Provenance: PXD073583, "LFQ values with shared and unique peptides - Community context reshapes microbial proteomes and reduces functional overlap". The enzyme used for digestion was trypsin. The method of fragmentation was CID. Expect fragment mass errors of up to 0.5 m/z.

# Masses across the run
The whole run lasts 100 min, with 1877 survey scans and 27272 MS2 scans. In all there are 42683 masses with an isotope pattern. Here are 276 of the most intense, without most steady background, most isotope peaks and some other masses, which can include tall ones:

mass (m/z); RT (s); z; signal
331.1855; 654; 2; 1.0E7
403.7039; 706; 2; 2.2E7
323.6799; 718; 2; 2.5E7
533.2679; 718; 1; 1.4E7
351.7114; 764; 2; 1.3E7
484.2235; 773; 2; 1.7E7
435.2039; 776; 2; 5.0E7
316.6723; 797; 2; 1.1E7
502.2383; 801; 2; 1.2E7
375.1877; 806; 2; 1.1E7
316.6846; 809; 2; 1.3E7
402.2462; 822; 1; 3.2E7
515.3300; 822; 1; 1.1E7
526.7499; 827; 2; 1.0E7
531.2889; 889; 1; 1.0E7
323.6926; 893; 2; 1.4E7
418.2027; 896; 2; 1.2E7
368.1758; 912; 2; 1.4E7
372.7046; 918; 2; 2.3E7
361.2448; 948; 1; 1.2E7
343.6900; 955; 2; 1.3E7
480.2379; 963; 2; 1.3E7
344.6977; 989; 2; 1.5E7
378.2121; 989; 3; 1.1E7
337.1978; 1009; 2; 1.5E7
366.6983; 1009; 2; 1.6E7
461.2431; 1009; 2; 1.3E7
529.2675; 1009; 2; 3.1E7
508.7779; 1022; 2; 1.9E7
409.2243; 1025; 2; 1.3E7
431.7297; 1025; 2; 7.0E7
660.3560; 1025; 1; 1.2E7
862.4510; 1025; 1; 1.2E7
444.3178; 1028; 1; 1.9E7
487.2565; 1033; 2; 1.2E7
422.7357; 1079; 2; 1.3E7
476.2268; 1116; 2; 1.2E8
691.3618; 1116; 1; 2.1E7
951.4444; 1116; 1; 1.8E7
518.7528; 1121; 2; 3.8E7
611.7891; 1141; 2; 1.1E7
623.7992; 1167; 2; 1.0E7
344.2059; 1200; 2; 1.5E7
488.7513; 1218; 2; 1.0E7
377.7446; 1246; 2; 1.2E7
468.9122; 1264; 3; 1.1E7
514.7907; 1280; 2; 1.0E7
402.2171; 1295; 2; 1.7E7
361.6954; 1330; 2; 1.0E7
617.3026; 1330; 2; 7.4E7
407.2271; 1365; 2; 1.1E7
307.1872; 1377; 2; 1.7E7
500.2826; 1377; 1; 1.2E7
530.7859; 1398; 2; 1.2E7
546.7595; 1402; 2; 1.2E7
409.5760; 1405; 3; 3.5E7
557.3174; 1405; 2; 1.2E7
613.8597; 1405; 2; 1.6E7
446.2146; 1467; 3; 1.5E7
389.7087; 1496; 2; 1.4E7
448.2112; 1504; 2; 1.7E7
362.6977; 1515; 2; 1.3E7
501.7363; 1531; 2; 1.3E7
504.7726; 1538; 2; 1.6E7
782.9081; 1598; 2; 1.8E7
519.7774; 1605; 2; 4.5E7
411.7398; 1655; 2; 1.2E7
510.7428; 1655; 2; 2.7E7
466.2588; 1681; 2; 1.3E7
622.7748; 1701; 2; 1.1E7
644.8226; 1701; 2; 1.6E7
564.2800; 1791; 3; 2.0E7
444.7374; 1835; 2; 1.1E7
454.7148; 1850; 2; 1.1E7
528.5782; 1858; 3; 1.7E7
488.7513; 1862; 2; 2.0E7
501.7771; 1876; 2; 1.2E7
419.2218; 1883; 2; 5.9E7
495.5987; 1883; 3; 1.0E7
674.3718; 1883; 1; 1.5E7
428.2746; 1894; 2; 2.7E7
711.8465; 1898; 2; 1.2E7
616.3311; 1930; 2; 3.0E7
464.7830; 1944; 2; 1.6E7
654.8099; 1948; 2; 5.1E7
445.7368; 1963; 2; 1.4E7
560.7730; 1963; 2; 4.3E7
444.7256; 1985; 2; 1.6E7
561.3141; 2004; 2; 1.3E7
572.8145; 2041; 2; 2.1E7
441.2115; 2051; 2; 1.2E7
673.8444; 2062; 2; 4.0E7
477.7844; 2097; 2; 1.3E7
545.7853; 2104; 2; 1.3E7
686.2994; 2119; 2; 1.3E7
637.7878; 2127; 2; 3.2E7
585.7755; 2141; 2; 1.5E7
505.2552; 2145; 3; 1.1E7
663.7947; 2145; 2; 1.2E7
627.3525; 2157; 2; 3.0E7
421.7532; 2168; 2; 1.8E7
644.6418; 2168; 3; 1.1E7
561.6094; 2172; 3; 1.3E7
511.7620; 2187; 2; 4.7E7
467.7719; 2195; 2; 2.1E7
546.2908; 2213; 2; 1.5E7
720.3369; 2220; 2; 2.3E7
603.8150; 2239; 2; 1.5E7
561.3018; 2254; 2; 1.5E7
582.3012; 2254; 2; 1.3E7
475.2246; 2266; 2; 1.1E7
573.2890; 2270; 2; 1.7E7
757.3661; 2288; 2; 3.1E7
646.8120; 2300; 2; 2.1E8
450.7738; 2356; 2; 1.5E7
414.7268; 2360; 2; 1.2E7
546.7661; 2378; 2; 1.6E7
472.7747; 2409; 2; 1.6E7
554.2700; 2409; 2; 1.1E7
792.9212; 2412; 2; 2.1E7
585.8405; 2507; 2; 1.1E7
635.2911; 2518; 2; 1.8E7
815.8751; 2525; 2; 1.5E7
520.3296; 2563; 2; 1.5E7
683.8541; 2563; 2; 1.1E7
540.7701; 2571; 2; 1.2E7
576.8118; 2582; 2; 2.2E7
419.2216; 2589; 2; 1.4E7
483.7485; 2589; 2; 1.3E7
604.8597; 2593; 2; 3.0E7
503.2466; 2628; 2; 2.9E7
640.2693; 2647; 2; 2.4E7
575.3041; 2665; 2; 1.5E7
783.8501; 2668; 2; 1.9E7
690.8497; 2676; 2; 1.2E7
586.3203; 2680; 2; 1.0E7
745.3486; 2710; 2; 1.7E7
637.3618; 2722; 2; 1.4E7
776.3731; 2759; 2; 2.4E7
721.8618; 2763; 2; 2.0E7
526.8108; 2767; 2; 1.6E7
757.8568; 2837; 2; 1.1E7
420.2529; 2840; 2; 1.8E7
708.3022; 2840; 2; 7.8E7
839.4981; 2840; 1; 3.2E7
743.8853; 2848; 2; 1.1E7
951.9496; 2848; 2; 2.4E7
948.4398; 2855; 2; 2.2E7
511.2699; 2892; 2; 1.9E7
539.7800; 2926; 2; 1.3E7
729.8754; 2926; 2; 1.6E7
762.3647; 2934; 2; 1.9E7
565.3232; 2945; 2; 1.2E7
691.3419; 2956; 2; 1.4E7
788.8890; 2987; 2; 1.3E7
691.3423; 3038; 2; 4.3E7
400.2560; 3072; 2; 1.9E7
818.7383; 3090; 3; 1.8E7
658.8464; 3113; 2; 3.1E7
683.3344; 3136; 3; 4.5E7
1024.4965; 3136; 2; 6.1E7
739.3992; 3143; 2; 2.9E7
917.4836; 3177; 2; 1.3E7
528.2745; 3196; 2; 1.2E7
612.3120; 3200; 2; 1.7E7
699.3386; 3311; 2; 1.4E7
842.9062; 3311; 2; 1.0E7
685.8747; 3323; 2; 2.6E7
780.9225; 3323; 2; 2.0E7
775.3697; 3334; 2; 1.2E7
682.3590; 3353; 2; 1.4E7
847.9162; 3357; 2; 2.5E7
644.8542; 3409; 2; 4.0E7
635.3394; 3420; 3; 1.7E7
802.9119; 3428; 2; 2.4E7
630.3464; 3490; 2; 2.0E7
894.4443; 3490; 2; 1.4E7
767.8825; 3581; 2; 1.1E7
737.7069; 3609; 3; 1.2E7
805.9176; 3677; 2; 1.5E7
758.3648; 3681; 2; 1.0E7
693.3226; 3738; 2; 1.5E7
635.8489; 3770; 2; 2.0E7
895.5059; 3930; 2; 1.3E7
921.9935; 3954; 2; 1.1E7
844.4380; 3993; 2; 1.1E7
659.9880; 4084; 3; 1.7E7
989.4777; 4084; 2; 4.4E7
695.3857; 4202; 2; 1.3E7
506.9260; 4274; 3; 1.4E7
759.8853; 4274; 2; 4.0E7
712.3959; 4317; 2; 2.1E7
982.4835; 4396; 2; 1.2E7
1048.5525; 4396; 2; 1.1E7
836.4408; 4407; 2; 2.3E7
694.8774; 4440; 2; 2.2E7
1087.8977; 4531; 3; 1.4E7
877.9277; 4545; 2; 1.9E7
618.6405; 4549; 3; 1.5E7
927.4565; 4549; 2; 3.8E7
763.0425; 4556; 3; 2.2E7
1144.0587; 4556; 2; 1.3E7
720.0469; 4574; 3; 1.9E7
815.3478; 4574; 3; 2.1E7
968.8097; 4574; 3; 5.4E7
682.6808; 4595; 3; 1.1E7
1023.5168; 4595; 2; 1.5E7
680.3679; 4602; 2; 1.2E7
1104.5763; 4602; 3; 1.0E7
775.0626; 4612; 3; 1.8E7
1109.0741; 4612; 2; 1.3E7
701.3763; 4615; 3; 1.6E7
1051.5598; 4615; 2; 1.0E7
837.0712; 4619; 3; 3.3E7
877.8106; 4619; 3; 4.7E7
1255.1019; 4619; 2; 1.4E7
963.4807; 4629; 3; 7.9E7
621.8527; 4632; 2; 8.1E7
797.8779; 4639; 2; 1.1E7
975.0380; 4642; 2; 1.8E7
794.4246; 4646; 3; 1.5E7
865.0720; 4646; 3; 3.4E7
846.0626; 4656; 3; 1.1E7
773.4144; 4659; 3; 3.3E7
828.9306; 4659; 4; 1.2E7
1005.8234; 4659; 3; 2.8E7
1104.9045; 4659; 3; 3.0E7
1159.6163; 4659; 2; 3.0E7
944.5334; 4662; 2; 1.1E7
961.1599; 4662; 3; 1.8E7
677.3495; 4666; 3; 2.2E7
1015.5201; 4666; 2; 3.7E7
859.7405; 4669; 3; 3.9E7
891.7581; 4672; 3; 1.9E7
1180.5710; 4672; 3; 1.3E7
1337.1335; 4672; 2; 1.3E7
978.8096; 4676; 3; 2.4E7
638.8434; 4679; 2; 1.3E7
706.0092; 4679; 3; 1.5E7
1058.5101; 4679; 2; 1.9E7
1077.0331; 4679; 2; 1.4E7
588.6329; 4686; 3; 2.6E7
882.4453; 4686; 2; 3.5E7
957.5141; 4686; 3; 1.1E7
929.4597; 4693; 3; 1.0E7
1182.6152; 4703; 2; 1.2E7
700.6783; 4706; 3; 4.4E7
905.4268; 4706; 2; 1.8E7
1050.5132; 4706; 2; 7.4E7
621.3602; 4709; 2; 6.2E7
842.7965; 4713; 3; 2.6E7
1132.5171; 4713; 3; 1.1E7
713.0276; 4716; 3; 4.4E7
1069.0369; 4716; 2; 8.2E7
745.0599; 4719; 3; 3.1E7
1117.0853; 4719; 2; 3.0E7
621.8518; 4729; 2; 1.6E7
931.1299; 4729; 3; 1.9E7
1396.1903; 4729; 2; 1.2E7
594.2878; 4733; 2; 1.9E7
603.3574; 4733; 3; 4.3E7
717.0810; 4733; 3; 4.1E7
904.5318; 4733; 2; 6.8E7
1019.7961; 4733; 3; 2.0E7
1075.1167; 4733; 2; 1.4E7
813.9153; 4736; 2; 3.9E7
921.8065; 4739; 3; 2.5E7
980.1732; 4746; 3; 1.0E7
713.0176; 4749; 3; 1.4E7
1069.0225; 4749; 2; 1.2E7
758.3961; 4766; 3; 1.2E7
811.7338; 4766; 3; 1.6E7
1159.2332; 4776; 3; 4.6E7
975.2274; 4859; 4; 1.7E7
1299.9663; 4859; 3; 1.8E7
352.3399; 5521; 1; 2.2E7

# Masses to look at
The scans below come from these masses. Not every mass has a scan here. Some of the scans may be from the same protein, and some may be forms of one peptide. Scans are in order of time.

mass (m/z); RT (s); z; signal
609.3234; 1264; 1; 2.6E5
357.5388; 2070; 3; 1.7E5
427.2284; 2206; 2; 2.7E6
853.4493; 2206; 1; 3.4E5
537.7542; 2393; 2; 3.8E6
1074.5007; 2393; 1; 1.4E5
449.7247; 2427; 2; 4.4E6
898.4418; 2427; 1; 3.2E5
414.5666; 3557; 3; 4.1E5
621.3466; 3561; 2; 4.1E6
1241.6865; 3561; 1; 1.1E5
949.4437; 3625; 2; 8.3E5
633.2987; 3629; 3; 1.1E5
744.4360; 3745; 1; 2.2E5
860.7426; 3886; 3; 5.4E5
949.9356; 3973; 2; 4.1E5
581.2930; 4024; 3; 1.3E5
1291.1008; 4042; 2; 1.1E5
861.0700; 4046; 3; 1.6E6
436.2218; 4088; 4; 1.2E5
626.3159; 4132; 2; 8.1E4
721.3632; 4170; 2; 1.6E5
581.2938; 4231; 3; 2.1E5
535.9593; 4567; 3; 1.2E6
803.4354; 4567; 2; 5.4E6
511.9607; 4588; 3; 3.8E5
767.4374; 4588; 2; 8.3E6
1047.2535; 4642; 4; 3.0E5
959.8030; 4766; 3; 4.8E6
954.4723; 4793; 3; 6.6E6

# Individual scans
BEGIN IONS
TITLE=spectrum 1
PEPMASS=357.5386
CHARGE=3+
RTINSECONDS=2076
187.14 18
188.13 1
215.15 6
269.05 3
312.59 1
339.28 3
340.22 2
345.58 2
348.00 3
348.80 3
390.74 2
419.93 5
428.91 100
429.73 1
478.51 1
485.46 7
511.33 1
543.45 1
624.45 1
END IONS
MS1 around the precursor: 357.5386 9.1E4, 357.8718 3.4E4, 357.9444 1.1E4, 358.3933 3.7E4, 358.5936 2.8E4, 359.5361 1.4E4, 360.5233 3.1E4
Peak identities: 428.91 (y7++), 187.14 (a2), 485.46 (y8++), 215.15 (b2), 419.93 (y7-H2O++), 511.33 (y4), 624.45 (y5)
Peptide: TIMTIHNLK 98%

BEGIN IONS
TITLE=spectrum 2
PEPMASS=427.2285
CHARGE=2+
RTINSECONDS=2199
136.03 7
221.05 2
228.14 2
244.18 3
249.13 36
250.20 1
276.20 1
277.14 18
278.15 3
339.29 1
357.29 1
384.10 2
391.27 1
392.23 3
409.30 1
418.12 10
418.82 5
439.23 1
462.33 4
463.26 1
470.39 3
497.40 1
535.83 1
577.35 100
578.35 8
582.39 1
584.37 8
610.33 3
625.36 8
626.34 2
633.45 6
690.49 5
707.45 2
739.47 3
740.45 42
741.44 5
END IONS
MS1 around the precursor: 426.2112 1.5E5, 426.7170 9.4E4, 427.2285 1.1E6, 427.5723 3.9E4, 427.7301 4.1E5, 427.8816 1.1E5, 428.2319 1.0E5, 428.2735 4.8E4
Peak identities: 577.35 (y5), 740.45 (y6), 249.13 (a2), 277.14 (b2), 418.12 (precursor-H2O++), 578.35 (y5 isotope), 136.03 (imm. Y), 741.44 (y6 isotope), 462.33 (y4), 392.23 (b3), 278.15 (y2), 707.45 (b6), 391.27 (y3)
Peptide: IYDAIMK 99%

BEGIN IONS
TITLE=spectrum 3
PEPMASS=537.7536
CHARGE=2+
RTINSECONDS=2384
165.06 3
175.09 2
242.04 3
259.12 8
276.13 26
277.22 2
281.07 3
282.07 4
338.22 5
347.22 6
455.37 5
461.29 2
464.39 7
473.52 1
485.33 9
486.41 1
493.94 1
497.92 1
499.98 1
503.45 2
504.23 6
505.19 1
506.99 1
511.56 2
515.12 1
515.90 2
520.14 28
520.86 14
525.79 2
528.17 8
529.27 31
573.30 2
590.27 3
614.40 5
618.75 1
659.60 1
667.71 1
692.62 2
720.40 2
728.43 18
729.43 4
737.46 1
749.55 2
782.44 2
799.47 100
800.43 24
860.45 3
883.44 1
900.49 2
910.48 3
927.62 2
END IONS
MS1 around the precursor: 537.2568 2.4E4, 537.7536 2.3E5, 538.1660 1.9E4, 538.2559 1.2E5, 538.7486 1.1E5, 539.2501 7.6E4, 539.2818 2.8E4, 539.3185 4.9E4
Peak identities: 799.47 (y6), 276.13 (b2), 800.43 (y6 isotope), 728.43 (y5), 485.33 (y3), 259.12 (b2-NH3), 464.39 (y7++), 347.22 (b3), 614.40 (y4), 455.37 (y7-H2O++), 338.22 (y2), 729.43 (y5 isotope), 590.27 (b5), 910.48 (y7-NH3), 573.30 (b5-NH3), 900.49 (b7), 461.29 (b4), 486.41 (y3 isotope)
Peptide: FQANEFYR 99%

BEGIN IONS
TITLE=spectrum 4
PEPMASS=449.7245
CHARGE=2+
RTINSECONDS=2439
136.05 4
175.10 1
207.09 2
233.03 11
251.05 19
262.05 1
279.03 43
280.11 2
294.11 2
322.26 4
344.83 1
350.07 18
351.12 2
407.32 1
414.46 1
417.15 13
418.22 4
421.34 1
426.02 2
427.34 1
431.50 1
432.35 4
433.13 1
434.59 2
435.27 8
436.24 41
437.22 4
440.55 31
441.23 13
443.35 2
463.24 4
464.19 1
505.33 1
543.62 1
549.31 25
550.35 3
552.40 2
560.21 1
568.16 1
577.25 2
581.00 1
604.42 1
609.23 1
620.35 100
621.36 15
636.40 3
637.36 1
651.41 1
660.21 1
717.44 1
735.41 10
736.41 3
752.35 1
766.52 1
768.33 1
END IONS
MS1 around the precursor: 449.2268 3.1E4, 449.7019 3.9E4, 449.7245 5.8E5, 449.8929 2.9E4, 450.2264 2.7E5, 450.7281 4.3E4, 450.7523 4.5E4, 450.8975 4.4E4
Peak identities: 620.35 (y5), 279.03 (b2), 436.24 (y3), 440.55 (precursor-H2O++), 549.31 (y4), 251.05 (a2), 350.07 (b3), 621.36 (y5 isotope), 735.41 (y6), 435.27 (a4), 463.24 (b4), 437.22 (y3 isotope), 322.26 (y2), 550.35 (y4 isotope), 736.41 (y6 isotope), 577.25 (b5), 351.12 (b3 isotope), 464.19 (b4 isotope)
Peptide: YDAINFR 99%

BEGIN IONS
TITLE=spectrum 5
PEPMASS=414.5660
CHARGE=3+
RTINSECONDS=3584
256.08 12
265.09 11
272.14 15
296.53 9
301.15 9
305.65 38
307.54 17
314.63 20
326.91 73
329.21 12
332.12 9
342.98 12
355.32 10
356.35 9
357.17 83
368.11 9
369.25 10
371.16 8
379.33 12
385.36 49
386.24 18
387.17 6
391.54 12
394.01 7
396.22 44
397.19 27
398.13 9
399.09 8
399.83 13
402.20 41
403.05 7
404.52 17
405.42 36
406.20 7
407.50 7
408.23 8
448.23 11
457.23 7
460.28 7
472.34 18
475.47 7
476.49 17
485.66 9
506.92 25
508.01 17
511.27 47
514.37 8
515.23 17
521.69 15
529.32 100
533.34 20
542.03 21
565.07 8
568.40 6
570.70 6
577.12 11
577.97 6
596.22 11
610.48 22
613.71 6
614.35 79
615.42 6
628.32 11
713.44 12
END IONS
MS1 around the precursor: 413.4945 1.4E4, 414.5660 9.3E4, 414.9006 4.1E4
Peak identities: 529.32 (y5), 357.17 (b8++), 614.35 (b7), 385.36 (y3), 314.63 (y6++), 472.34 (y4), 386.24 (y3 isotope), 515.23 (b6), 272.14 (y2), 329.21 (b4), 713.44 (b8), 628.32 (y6), 457.23 (y9++), 615.42 (b7 isotope)
Peptide: TGGLADVVGSLPR 99%

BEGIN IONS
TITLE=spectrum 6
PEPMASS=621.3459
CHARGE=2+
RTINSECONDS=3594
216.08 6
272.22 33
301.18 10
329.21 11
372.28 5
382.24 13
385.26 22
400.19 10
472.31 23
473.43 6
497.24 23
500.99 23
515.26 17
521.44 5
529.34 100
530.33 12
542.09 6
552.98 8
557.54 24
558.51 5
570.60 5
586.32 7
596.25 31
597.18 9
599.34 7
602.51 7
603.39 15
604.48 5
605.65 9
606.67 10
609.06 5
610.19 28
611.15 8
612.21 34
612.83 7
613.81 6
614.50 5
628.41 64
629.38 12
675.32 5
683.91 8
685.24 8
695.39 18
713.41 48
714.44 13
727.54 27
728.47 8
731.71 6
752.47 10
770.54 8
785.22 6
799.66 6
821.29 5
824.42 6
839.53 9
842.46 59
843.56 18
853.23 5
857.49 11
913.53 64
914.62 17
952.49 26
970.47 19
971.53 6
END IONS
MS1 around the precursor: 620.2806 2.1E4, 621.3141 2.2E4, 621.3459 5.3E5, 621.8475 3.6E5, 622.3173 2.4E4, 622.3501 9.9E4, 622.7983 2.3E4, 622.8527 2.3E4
Same neutral mass as scan 5, at another charge and at about the same time. The peaks in common include scan 5's b4, b6, b8, y2, y3, y4, y5 and y6.
Peak identities: 529.34 (y5), 628.41 (y6), 913.53 (y9), 842.46 (y8), 713.41 (b8), 612.21 (precursor-H2O++), 272.22 (y2), 596.25 (b7-H2O), 727.54 (y7), 952.49 (b11-H2O), 497.24 (b6-H2O), 472.31 (y4), 385.26 (y3), 970.47 (b11), 695.39 (b8-H2O), 843.56 (y8 isotope), 914.62 (y9 isotope), 515.26 (b6), 714.44 (b8 isotope), 382.24 (b5-H2O), 530.33 (y5 isotope), 629.38 (y6 isotope), 857.49 (b10), 329.21 (b4), 400.19 (b5), 752.47 (b9-H2O), 301.18 (a4), 597.18 (b7-H2O isotope), 839.53 (b10-H2O), 770.54 (b9), 728.47 (y7 isotope), 586.32 (a7), 824.42 (y8-H2O), 971.53 (b11 isotope), 473.43 (y4 isotope), 216.08 (b3), 372.28 (a5)
Peptide: TGGLADVVGSLPR 99%

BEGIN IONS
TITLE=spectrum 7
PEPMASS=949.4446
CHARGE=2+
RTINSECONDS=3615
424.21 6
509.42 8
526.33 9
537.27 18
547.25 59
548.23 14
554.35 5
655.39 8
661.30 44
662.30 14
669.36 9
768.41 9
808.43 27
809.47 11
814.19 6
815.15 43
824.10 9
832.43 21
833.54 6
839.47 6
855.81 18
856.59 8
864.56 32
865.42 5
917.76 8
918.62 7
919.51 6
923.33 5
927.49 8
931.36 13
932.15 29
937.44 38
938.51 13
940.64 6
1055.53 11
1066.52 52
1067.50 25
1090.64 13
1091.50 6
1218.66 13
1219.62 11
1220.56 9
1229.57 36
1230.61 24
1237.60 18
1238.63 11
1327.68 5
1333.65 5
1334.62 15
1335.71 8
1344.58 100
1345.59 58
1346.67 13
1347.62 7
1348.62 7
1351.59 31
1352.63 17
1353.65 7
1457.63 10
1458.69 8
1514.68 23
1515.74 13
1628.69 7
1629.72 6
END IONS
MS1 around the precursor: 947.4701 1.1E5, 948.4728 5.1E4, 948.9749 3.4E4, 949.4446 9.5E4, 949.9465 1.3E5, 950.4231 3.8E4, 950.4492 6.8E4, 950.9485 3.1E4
Peak identities: 1344.58 (y11), 547.25 (y5), 1345.59 (y11 isotope), 1066.52 (y9), 661.30 (y6), 815.15 (y14++), 937.44 (y8), 1229.57 (y10), 864.56 (y15++), 1351.59 (b12), 808.43 (y7), 1067.50 (y9 isotope), 1230.61 (y10 isotope), 1514.68 (y13), 832.43 (b8), 1237.60 (b11), 537.27 (b6-NH3), 1352.63 (b12 isotope), 1334.62 (b12-NH3), 662.30 (y6 isotope), 548.23 (y5 isotope), 1515.74 (y13 isotope), 938.51 (y8 isotope), 1090.64 (b10), 1238.63 (b11 isotope), 809.47 (y7 isotope), 1457.63 (y12), 669.36 (b7), 526.33 (a6), 1458.69 (y12 isotope), 1335.71 (b12-NH3 isotope), 1628.69 (y14), 940.64 (precursor-H2O++), 424.21 (b5-NH3), 1091.50 (b10 isotope), 1629.72 (y14 isotope), 833.54 (b8 isotope), 1333.65 (b12-H2O), 554.35 (b6), 1327.68 (y11-NH3)
Peptide: GIVNGIDYEEFNPSTDK 99%

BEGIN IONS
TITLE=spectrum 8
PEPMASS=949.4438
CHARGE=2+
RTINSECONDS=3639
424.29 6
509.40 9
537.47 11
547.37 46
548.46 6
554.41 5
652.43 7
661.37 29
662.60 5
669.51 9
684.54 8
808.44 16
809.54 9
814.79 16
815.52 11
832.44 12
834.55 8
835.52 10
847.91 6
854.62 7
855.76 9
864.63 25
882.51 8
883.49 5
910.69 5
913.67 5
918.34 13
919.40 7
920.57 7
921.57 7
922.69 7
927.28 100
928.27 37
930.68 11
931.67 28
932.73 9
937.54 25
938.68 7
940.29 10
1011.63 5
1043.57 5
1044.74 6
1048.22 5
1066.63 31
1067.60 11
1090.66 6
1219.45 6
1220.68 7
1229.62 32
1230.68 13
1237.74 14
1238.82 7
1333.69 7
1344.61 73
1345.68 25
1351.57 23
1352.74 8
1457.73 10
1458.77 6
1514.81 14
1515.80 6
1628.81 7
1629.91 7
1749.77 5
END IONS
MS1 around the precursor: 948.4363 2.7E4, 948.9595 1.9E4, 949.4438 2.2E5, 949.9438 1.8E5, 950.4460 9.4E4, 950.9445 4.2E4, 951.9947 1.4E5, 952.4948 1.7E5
Same precursor as scan 7 and at about the same time. The peaks in common include scan 7's y9, y10, y11, y12, y13, y14, y14++ and y15++.
Peak identities: 1344.61 (y11), 547.37 (y5), 1229.62 (y10), 1066.63 (y9), 661.37 (y6), 1345.68 (y11 isotope), 864.63 (y15++), 937.54 (y8), 1351.57 (b12), 808.44 (y7), 814.79 (y14++), 1514.81 (y13), 1237.74 (b11), 1230.68 (y10 isotope), 832.44 (b8), 537.47 (b6-NH3), 1067.60 (y9 isotope), 1457.73 (y12), 940.29 (precursor-H2O++), 669.51 (b7), 809.54 (y7 isotope), 1352.74 (b12 isotope), 1333.69 (b12-H2O), 652.43 (b7-NH3), 938.68 (y8 isotope), 1238.82 (b11 isotope), 1220.68 (b11-NH3), 1629.91 (y14 isotope), 1628.81 (y14), 424.29 (b5-NH3), 1090.66 (b10), 548.46 (y5 isotope), 1458.77 (y12 isotope), 1515.80 (y13 isotope), 554.41 (b6)
Peptide: GIVNGIDYEEFNPSTDK 99%

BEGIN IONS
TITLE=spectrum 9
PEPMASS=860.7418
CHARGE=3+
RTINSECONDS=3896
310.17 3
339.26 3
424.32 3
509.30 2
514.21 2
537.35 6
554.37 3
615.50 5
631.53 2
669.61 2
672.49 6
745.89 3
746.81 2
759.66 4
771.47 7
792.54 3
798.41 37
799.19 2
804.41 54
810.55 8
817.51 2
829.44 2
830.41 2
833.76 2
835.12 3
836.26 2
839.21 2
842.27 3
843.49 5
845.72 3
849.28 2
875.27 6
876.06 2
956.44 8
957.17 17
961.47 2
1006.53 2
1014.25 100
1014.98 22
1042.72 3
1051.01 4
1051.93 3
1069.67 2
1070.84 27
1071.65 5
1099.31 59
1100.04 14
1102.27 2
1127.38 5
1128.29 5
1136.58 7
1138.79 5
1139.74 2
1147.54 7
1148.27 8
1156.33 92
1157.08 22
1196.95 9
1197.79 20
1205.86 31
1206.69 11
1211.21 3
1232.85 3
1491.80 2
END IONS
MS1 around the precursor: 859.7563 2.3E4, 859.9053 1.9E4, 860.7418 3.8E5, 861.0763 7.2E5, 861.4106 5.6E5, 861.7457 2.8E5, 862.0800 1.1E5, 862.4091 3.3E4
Against scan 7, this peptide measures about 682.33 Da heavier. The peaks in common include scan 7's b6. Moved by the same mass, divided by the ion's charge: scan 7's y14++ to 1156.33 (y19++ here), y15++ to 1205.86 (y20++ here).
Peak identities: 1014.25 (y16++), 1156.33 (y19++), 1099.31 (y18++), 804.41 (y20+++ or a8), 1205.86 (y20++), 1070.84 (y17++), 1196.95 (y20-H2O++ or y20-NH3++), 810.55 (y13++), 956.44 (y15++), 537.35 (b6-NH3), 672.49 (y11++), 615.50 (y10++), 424.32 (b5-NH3), 310.17 (y2), 745.89 (y12++), 554.37 (b6), 961.47 (b9), 829.44 (y6)
Peptide: GIVNGIDYEEFNPSTDKYIDYK 99%

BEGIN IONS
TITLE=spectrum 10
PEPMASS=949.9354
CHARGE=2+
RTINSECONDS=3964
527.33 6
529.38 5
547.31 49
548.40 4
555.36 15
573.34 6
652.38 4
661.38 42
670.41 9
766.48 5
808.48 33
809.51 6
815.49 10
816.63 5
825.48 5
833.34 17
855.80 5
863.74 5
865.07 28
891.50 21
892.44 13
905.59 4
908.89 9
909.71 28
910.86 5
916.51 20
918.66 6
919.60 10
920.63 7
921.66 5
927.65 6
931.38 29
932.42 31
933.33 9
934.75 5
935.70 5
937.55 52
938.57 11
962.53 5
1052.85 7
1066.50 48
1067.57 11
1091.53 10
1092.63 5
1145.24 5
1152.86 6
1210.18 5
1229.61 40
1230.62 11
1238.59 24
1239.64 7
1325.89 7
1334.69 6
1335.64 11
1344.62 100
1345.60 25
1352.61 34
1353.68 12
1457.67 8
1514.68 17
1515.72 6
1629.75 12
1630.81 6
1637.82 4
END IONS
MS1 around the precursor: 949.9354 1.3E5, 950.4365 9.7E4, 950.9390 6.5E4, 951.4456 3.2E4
Relative to scan 7, the neutral mass is about 0.98 Da heavier. The peaks in common include that scan's y6, y7, y8, y9, y10, y11, y12 and y13.
Peak identities: 1344.62 (y11), 937.55 (y8), 547.31 (y5), 1066.50 (y9), 661.38 (y6), 1229.61 (y10), 1352.61 (b12), 808.48 (y7), 865.07 (y15++), 1345.60 (y11 isotope), 1238.59 (b11), 833.34 (b8), 1514.68 (y13), 555.36 (b6), 1353.68 (b12 isotope), 1629.75 (y14), 1335.64 (b12-NH3), 938.57 (y8 isotope), 1230.62 (y10 isotope), 1067.57 (y9 isotope), 1091.53 (b10), 815.49 (y14++ or b8-H2O), 670.41 (b7), 1457.67 (y12), 1239.64 (b11 isotope), 527.33 (a6), 809.51 (y7 isotope), 1515.72 (y13 isotope), 1334.69 (b12-H2O), 1630.81 (y14 isotope), 1092.63 (b10 isotope), 962.53 (b9), 529.38 (y5-H2O), 1637.82 (b15), 548.40 (y5 isotope), 652.38 (b7-H2O)
Peptide: GIVN(+0.98)GIDYEEFNPSTDK 95%

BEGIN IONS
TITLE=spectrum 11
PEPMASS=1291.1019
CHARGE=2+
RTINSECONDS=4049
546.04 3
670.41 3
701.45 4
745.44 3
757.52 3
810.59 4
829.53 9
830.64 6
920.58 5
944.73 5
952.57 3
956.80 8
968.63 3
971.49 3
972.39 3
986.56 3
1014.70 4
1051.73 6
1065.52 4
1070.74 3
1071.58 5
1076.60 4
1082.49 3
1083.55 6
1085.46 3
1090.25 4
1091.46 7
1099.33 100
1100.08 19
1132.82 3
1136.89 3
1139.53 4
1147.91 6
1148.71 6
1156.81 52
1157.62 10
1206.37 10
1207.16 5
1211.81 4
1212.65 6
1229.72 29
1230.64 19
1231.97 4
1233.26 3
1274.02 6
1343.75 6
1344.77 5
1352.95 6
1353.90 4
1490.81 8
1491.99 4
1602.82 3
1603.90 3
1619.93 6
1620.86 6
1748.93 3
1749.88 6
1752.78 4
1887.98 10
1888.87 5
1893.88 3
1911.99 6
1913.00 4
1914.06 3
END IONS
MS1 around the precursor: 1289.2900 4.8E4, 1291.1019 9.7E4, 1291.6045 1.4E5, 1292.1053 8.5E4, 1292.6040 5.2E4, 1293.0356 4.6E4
Relative to scan 9, this peptide measures about 0.99 Da heavier. Shared peaks include that scan's y6, y13++, y15++, y18++ and y19++.
Peak identities: 1099.33 (y18++), 1156.81 (y19++), 1229.72 (y10), 1230.64 (y10 isotope), 1206.37 (y20++), 829.53 (y6), 1490.81 (y12), 956.80 (y15++), 1091.46 (b10), 1911.99 (y15), 1212.65 (y10-NH3), 830.64 (y6 isotope), 1343.75 (y11), 1344.77 (y11 isotope), 1491.99 (y12 isotope), 1752.78 (b16), 810.59 (y13++), 701.45 (y5), 1913.00 (y15 isotope), 1602.82 (y13-NH3), 1603.90 (y13-NH3 isotope), 1748.93 (y14), 1893.88 (y15-H2O), 670.41 (b7)
Peptide: GIVN(+0.98)GIDYEEFNPSTDKYIDYK 90%

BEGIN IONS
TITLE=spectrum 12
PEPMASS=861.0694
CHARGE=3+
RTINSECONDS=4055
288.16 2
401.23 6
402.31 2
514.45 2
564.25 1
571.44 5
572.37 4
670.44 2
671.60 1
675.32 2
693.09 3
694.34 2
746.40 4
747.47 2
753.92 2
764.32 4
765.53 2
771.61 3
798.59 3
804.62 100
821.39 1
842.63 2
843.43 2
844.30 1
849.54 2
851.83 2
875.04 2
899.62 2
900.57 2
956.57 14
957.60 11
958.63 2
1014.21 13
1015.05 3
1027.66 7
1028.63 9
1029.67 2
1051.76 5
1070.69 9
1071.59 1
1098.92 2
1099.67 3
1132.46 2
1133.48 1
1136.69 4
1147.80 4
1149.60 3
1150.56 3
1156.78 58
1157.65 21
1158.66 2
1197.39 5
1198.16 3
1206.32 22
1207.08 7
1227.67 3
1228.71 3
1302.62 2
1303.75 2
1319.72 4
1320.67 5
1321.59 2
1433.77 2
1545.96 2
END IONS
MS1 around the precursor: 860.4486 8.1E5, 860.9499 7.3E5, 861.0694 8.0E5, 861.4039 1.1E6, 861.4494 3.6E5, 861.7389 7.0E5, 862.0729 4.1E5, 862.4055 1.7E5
The same neutral mass as scan 11, at another charge and at about the same time. The peaks in common include scan 11's y15++, y18++, y19++ and y20++.
Peak identities: 804.62 (y20+++), 1156.78 (y19++), 1206.32 (y20++), 956.57 (y15++), 1014.21 (y16++), 1028.63 (y8-NH3), 1070.69 (y17++), 1027.66 (y8-H2O), 1136.69 (b20++), 771.61 (y19+++), 1029.67 (y8-NH3 isotope), 1098.92 (y18++)
Peptide: GIVN(+0.98)GIDYEEFNPSTDKYIDYK 80%

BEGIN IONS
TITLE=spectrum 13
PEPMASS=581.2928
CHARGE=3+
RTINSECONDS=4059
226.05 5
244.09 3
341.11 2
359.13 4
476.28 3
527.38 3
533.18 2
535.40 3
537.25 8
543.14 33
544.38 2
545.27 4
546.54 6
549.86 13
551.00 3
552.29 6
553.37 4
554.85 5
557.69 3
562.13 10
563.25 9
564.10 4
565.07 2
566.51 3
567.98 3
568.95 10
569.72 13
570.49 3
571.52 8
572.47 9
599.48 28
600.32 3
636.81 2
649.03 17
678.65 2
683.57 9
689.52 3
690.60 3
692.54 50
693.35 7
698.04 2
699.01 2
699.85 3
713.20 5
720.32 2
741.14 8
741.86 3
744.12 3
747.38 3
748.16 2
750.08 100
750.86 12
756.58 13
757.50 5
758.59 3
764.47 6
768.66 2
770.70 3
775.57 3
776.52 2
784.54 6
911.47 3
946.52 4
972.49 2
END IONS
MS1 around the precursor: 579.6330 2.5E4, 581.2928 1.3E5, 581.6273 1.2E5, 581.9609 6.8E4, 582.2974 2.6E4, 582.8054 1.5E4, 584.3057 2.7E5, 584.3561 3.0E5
Peak identities: 750.08 (y12++), 692.54 (y11++), 543.14 (y4 or y13+++), 599.48 (y9++), 649.03 (y10++), 549.86 (y8++), 683.57 (y11-H2O++), 741.14 (y12-H2O++), 784.54 (b13++), 359.13 (b3), 545.27 (b5), 244.09 (b2), 476.28 (y7++), 341.11 (b3-H2O)
Peptide: DKDSVVFFNFRPDR 99%

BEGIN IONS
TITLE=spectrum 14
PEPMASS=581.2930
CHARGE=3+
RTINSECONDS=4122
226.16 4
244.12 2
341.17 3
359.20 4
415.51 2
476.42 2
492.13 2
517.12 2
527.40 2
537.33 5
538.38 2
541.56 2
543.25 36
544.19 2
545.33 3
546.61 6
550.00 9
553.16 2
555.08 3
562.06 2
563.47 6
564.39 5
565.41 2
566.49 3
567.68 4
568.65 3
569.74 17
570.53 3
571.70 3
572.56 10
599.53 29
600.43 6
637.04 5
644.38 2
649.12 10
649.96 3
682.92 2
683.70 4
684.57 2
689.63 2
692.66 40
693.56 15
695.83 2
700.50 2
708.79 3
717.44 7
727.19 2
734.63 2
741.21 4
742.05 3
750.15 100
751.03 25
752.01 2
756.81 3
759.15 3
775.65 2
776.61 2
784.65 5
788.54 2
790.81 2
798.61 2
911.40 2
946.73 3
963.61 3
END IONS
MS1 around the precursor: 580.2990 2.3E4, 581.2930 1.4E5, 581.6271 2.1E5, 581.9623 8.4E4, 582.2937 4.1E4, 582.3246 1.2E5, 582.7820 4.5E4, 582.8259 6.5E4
The same precursor as scan 13. Recurring here: scan 13's b5, b13++, y7++, y8++, y9++, y10++, y11++ and y12++.
Peak identities: 750.15 (y12++), 692.66 (y11++), 543.25 (y4), 599.53 (y9++), 649.12 (y10++), 550.00 (y8++), 784.65 (b13++), 226.16 (b2-H2O), 359.20 (b3), 545.33 (b5), 341.17 (b3-H2O), 476.42 (y7++), 644.38 (b6), 544.19 (y4 isotope)
Peptide: DKDSVVFFNFRPDR 99%

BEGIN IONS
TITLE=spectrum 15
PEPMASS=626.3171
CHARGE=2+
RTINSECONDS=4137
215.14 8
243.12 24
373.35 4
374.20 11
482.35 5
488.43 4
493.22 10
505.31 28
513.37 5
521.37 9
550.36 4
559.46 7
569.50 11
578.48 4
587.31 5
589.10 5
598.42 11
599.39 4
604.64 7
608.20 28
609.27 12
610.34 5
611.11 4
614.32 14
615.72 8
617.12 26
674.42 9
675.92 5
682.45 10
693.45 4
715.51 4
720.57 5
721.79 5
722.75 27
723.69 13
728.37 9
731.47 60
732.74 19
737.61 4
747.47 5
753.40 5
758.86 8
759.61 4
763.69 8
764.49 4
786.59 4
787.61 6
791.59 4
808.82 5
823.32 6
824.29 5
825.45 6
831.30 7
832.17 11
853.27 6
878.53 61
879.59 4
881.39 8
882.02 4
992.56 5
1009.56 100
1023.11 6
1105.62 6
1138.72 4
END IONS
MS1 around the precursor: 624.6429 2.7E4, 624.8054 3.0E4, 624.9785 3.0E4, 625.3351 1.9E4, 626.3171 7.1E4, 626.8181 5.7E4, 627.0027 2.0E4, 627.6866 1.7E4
Peak identities: 1009.56 (y9), 878.53 (y8), 731.47 (y7), 505.31 (y9++), 617.12 (precursor-H2O++), 243.12 (b2), 374.20 (b3), 493.22 (a4), 521.37 (b4), 674.42 (y6), 215.14 (a2), 559.46 (y5), 1105.62 (b10), 1138.72 (y10), 879.59 (y8 isotope), 550.36 (a5), 488.43 (y4), 373.35 (y3), 693.45 (b6)
Peptide: LEMFGDADLLK 99%

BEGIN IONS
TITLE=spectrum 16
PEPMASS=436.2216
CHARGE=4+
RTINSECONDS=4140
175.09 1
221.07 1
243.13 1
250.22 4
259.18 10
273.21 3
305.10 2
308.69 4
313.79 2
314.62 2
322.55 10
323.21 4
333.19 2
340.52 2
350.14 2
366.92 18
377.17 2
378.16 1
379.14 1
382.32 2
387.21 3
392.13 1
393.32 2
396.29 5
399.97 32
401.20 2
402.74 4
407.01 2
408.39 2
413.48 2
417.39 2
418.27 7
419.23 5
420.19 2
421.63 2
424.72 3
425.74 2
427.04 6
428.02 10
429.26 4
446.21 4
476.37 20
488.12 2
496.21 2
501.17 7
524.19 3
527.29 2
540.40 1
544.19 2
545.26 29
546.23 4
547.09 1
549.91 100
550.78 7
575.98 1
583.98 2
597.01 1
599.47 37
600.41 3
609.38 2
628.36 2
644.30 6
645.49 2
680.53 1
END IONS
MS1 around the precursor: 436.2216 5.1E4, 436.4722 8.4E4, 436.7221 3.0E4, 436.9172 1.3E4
Same neutral mass as scan 14, at another charge and at about the same time. Recurring here: scan 14's b5, b6, y7++, y8++ and y9++.
Peak identities: 549.91 (y8++), 599.47 (y9++), 399.97 (y9+++), 545.26 (b5), 476.37 (y7++), 366.92 (y8+++), 322.55 (b6++), 428.02 (b4-H2O), 644.30 (b6), 396.29 (b7++), 446.21 (b4), 546.23 (b5 isotope), 387.21 (y3), 645.49 (b6 isotope)
Peptide: DKDSVVFFNFRPDR 99%

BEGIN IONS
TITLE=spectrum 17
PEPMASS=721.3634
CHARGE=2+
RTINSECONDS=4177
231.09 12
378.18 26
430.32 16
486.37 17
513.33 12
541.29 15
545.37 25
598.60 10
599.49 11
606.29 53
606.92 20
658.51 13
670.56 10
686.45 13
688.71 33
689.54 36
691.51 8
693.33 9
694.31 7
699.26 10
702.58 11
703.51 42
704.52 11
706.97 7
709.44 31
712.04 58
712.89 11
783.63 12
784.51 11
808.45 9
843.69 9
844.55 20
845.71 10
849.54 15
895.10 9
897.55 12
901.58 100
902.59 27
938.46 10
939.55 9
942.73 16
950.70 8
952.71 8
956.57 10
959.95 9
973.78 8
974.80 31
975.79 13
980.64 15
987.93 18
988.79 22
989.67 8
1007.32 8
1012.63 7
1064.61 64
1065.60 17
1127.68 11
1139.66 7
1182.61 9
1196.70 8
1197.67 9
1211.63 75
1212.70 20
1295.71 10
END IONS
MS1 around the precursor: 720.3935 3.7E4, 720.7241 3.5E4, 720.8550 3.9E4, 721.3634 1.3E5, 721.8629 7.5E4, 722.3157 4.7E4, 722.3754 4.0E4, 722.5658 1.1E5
Peak identities: 901.58 (y9), 1211.63 (y11), 1064.61 (y10), 712.04 (precursor-H2O++), 606.29 (y11++), 902.59 (y9 isotope), 378.18 (b3), 545.37 (y5), 1212.70 (y11 isotope), 844.55 (y8), 1065.60 (y10 isotope), 430.32 (y4), 541.29 (b4), 658.51 (y6), 231.09 (b2), 513.33 (a4), 897.55 (b8), 1295.71 (b12), 845.71 (y8 isotope), 1182.61 (b11), 1012.63 (b9)
Peptide: TEFYGEGLN(+0.98)GLLK 99%

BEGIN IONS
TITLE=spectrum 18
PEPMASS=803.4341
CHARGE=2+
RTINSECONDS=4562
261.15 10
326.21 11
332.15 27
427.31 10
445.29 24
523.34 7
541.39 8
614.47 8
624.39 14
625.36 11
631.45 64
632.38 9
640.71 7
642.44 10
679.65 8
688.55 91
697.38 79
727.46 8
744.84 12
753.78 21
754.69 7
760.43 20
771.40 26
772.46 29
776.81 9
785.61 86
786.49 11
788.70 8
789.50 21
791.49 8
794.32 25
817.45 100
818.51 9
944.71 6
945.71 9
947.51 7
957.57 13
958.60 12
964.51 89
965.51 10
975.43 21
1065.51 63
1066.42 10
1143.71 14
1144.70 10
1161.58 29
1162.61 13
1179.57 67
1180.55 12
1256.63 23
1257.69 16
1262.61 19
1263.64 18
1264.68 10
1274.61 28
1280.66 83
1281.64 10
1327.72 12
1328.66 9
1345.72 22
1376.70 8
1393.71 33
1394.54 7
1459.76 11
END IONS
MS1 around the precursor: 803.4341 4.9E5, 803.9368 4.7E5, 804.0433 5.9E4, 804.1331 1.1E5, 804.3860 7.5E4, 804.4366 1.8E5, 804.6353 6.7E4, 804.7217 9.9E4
Peak identities: 817.45 (y7), 688.55 (y12-H2O++), 964.51 (y8), 1280.66 (y11), 697.38 (y12++), 1179.57 (y10), 631.45 (y5), 1065.51 (y9), 1393.71 (y12), 1161.58 (b10), 772.46 (b7-NH3), 1274.61 (b11), 332.15 (y3), 771.40 (b7-H2O), 794.32 (precursor-H2O++), 445.29 (y4), 1256.63 (b11-H2O), 1345.72 (b12), 789.50 (b7), 975.43 (b9), 760.43 (y6), 1262.61 (y11-H2O), 624.39 (b6-H2O), 1162.61 (b10 isotope), 957.57 (b9-H2O), 1327.72 (b12-H2O), 1180.55 (y10 isotope), 326.21 (b3), 1459.76 (b13), 1066.42 (y9 isotope), 965.51 (y8 isotope), 427.31 (b4), 1281.64 (y11 isotope), 261.15 (y2), 642.44 (b6), 818.51 (y7 isotope), 632.38 (y5 isotope), 541.39 (b5), 1376.70 (y12-NH3), 523.34 (b5-H2O), 640.71 (y11++), 1394.54 (y12 isotope)
Peptide: VLLTNTFGEWLANK 99%

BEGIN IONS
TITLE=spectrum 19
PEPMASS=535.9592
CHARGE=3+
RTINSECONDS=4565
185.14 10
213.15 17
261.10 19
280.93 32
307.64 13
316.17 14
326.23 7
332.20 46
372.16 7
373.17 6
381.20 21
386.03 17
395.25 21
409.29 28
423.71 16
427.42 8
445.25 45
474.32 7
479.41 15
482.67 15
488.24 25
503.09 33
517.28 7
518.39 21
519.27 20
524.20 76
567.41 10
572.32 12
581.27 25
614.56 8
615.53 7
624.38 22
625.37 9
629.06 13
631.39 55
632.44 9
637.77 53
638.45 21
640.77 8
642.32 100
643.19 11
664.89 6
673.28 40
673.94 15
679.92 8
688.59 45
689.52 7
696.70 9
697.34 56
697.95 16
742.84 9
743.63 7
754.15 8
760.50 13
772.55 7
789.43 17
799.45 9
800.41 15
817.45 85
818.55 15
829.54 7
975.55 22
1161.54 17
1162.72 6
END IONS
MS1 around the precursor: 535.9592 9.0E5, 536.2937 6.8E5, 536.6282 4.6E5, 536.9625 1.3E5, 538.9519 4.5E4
Same neutral mass as scan 18, at another charge and at about the same time. Shared peaks include that scan's y2, y3, y4, y5, y6, y7, y11++ and y12++.
Peak identities: 642.32 (b6), 817.45 (y7), 697.34 (y12++), 631.39 (y5), 637.77 (b11++), 332.20 (y3), 445.25 (y4), 673.28 (b12++), 409.29 (b4-H2O or y7++), 581.27 (b10++ or y10-H2O++), 488.24 (b9++), 975.55 (b9), 624.38 (b6-H2O), 395.25 (b7++), 261.10 (y2), 1161.54 (b10), 789.43 (b7), 213.15 (b2), 423.71 (b8++), 800.41 (y7-NH3), 818.55 (y7 isotope), 482.67 (y8++), 479.41 (b9-H2O++), 316.17 (y5++), 760.50 (y6), 629.06 (b11-H2O++), 572.32 (b10-H2O++), 643.19 (b6 isotope), 185.14 (a2), 632.44 (y5 isotope), 799.45 (y7-H2O), 427.42 (b4), 754.15 (y13++), 640.77 (y11++), 326.23 (b3), 1162.72 (b10 isotope)
Peptide: VLLTNTFGEWLANK 99%

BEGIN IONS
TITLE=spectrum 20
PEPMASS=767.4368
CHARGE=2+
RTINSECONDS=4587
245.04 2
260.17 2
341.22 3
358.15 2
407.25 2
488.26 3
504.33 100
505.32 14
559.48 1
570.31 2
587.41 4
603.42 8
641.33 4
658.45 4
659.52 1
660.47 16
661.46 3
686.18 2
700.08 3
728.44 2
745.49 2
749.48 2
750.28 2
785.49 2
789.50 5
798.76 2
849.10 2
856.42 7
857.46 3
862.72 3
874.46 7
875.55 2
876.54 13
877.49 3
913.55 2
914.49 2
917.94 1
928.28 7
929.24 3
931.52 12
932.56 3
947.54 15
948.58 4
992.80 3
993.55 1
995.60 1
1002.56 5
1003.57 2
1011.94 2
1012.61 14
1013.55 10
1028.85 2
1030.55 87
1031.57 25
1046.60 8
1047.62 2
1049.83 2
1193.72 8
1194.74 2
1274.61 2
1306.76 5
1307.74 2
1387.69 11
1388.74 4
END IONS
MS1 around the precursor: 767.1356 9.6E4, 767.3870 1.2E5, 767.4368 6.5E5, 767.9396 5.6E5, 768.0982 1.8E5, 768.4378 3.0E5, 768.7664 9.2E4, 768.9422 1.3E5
Peak identities: 504.33 (y4), 1030.55 (b10), 1031.57 (b10 isotope), 660.47 (y6), 947.54 (y9), 505.32 (y4 isotope), 1012.61 (b10-H2O), 876.54 (y8), 931.52 (b9), 1387.69 (b13), 603.42 (y5), 1046.60 (y10), 1193.72 (y11), 856.42 (b8-H2O), 874.46 (b8), 789.50 (y7), 1002.56 (a10), 1306.76 (y12), 658.45 (b6), 587.41 (b5), 641.33 (b6-NH3), 1388.74 (b13 isotope), 948.58 (y9 isotope), 341.22 (b3), 661.46 (y6 isotope), 488.26 (b4), 877.49 (y8 isotope), 932.56 (b9 isotope), 1047.62 (y10 isotope), 745.49 (b7), 1194.74 (y11 isotope), 875.55 (b8 isotope), 1307.74 (y12 isotope), 407.25 (y3), 913.55 (b9-H2O), 570.31 (b5-NH3), 659.52 (b6 isotope)
Peptide: NILFVASEGVPFIK 99%

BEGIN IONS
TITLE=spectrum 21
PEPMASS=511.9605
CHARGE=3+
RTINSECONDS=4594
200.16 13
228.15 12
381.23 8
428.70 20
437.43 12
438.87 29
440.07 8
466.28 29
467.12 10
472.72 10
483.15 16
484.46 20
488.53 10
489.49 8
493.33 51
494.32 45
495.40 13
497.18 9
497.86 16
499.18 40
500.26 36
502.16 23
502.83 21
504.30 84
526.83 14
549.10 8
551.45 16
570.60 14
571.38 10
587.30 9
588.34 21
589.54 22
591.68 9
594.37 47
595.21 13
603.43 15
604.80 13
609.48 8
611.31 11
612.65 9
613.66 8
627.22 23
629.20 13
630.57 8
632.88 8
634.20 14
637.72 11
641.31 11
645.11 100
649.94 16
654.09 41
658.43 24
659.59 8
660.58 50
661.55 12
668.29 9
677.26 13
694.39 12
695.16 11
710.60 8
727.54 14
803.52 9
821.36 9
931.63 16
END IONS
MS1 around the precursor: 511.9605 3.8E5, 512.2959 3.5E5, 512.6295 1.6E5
Same neutral mass as scan 20, at another charge and at about the same time. Recurring here: that scan's b5, b6, b9, y4, y5 and y6.
Peak identities: 645.11 (y12-H2O++), 504.30 (y4), 660.58 (y6), 654.09 (y12++), 466.28 (b9++), 438.87 (y8++), 658.43 (b6), 931.63 (b9), 603.43 (y5), 200.16 (a2), 228.15 (b2), 661.55 (y6 isotope), 694.39 (b13++), 587.30 (b5), 710.60 (y13++), 659.59 (b6 isotope)
Peptide: NILFVASEGVPFIK 99%

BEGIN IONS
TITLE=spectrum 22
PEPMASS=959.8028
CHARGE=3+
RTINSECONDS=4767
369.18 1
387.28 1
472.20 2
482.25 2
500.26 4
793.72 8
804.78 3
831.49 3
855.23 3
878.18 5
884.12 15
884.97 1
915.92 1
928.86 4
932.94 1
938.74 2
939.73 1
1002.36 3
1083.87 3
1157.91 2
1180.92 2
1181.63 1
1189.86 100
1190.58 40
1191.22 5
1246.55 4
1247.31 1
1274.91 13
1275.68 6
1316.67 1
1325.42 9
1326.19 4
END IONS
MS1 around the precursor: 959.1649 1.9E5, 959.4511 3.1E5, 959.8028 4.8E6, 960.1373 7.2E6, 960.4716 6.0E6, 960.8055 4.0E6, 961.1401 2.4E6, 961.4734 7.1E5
Peak identities: 1189.86 (y20++), 884.12 (y23+++), 1274.91 (y22++), 1325.42 (y23++), 793.72 (y20+++), 1246.55 (y21++), 500.26 (b5), 928.86 (y16++), 804.78 (y14++), 1002.36 (y17++), 1083.87 (y18++), 855.23 (y15++), 482.25 (b5-H2O), 387.28 (b4)
Peptide: DLTGLPDYFFTPDKLEM(+15.99)FGDADLLK 90%

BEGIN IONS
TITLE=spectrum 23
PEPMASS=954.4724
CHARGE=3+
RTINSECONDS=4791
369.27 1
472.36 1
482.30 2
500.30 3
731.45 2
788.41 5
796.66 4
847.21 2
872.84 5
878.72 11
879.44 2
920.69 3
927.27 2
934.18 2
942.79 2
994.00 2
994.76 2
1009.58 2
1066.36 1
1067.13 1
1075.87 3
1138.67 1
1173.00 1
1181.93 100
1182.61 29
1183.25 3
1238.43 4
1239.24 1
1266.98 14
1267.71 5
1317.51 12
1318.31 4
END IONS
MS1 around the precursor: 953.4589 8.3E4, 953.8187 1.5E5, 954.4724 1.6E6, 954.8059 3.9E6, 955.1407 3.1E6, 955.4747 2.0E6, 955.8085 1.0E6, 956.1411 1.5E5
Relative to scan 22, this peptide measures about 15.99 Da lighter. Recurring here: scan 22's b5. Moved by the same mass, divided by the ion's charge: that scan's y14++ to 796.66, y15++ to 847.21, y16++ to 920.69, y18++ to 1075.87, y20++ to 1181.93.
Peak identities: 1181.93 (y20++), 1266.98 (y22++), 1317.51 (y23++), 878.72 (y23+++ or y8), 796.66 (y14++), 1238.43 (y21++), 500.30 (b5), 920.69 (y16++), 1075.87 (y18++), 1009.58 (y9), 847.21 (y15++), 731.45 (y7)
Peptide: DLTGLPDYFFTPDKLEMFGDADLLK 99%

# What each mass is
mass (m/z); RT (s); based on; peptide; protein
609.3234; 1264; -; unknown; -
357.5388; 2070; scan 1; TIMTIHNLK; glgA
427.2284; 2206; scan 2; IYDAIMK; gpmI
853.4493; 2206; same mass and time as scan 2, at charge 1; IYDAIMK; gpmI
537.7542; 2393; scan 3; FQANEFYR; glgA
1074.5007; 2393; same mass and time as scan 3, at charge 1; FQANEFYR; glgA
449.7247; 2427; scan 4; YDAINFR; glgA
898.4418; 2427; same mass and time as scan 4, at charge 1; YDAINFR; glgA
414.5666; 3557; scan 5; TGGLADVVGSLPR; glgA
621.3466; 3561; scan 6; TGGLADVVGSLPR; glgA
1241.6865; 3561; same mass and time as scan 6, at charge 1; TGGLADVVGSLPR; glgA
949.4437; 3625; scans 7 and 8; GIVNGIDYEEFNPSTDK; glgA
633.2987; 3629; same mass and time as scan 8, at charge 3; GIVNGIDYEEFNPSTDK; glgA
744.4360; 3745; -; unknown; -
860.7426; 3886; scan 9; GIVNGIDYEEFNPSTDKYIDYK; glgA
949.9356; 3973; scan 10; GIVN(+0.98)GIDYEEFNPSTDK; glgA
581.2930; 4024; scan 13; DKDSVVFFNFRPDR; gpmI
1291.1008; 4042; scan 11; GIVN(+0.98)GIDYEEFNPSTDKYIDYK; glgA
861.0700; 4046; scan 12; GIVN(+0.98)GIDYEEFNPSTDKYIDYK (uncertain); glgA, if the peptide is right
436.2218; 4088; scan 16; DKDSVVFFNFRPDR; gpmI
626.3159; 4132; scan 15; LEMFGDADLLK; glgA
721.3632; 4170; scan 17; TEFYGEGLN(+0.98)GLLK; glgA
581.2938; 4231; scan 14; DKDSVVFFNFRPDR; gpmI
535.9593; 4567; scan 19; VLLTNTFGEWLANK; gpmI
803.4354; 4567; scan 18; VLLTNTFGEWLANK; gpmI
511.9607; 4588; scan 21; NILFVASEGVPFIK; glgA
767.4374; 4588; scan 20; NILFVASEGVPFIK; glgA
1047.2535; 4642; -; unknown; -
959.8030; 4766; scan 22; DLTGLPDYFFTPDKLEM(+15.99)FGDADLLK; glgA
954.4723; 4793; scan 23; DLTGLPDYFFTPDKLEMFGDADLLK; glgA

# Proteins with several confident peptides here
- Scans 1, 3, 4, 5, 6, 7, 8, 9, 10, 11, 15, 17, 20, 21, 22 and 23: 10 peptides of Glycogen synthase (glgA, A0A1M5X2V7, Butyrivibrio fibrisolvens). These scans cover residues 3-29, 150-157, 161-169, 181-205, 227-239 and 247-275 of its 481 residues. Scan 12 may belong here too.
- Scans 2, 13, 14, 16, 18 and 19: 3 peptides of 2,3-bisphosphoglycerate-independent phosphoglycerate mutase (gpmI, A0A1M5QFC0, Butyrivibrio fibrisolvens). These scans cover residues 251-264, 310-323 and 428-434 of its 516 residues.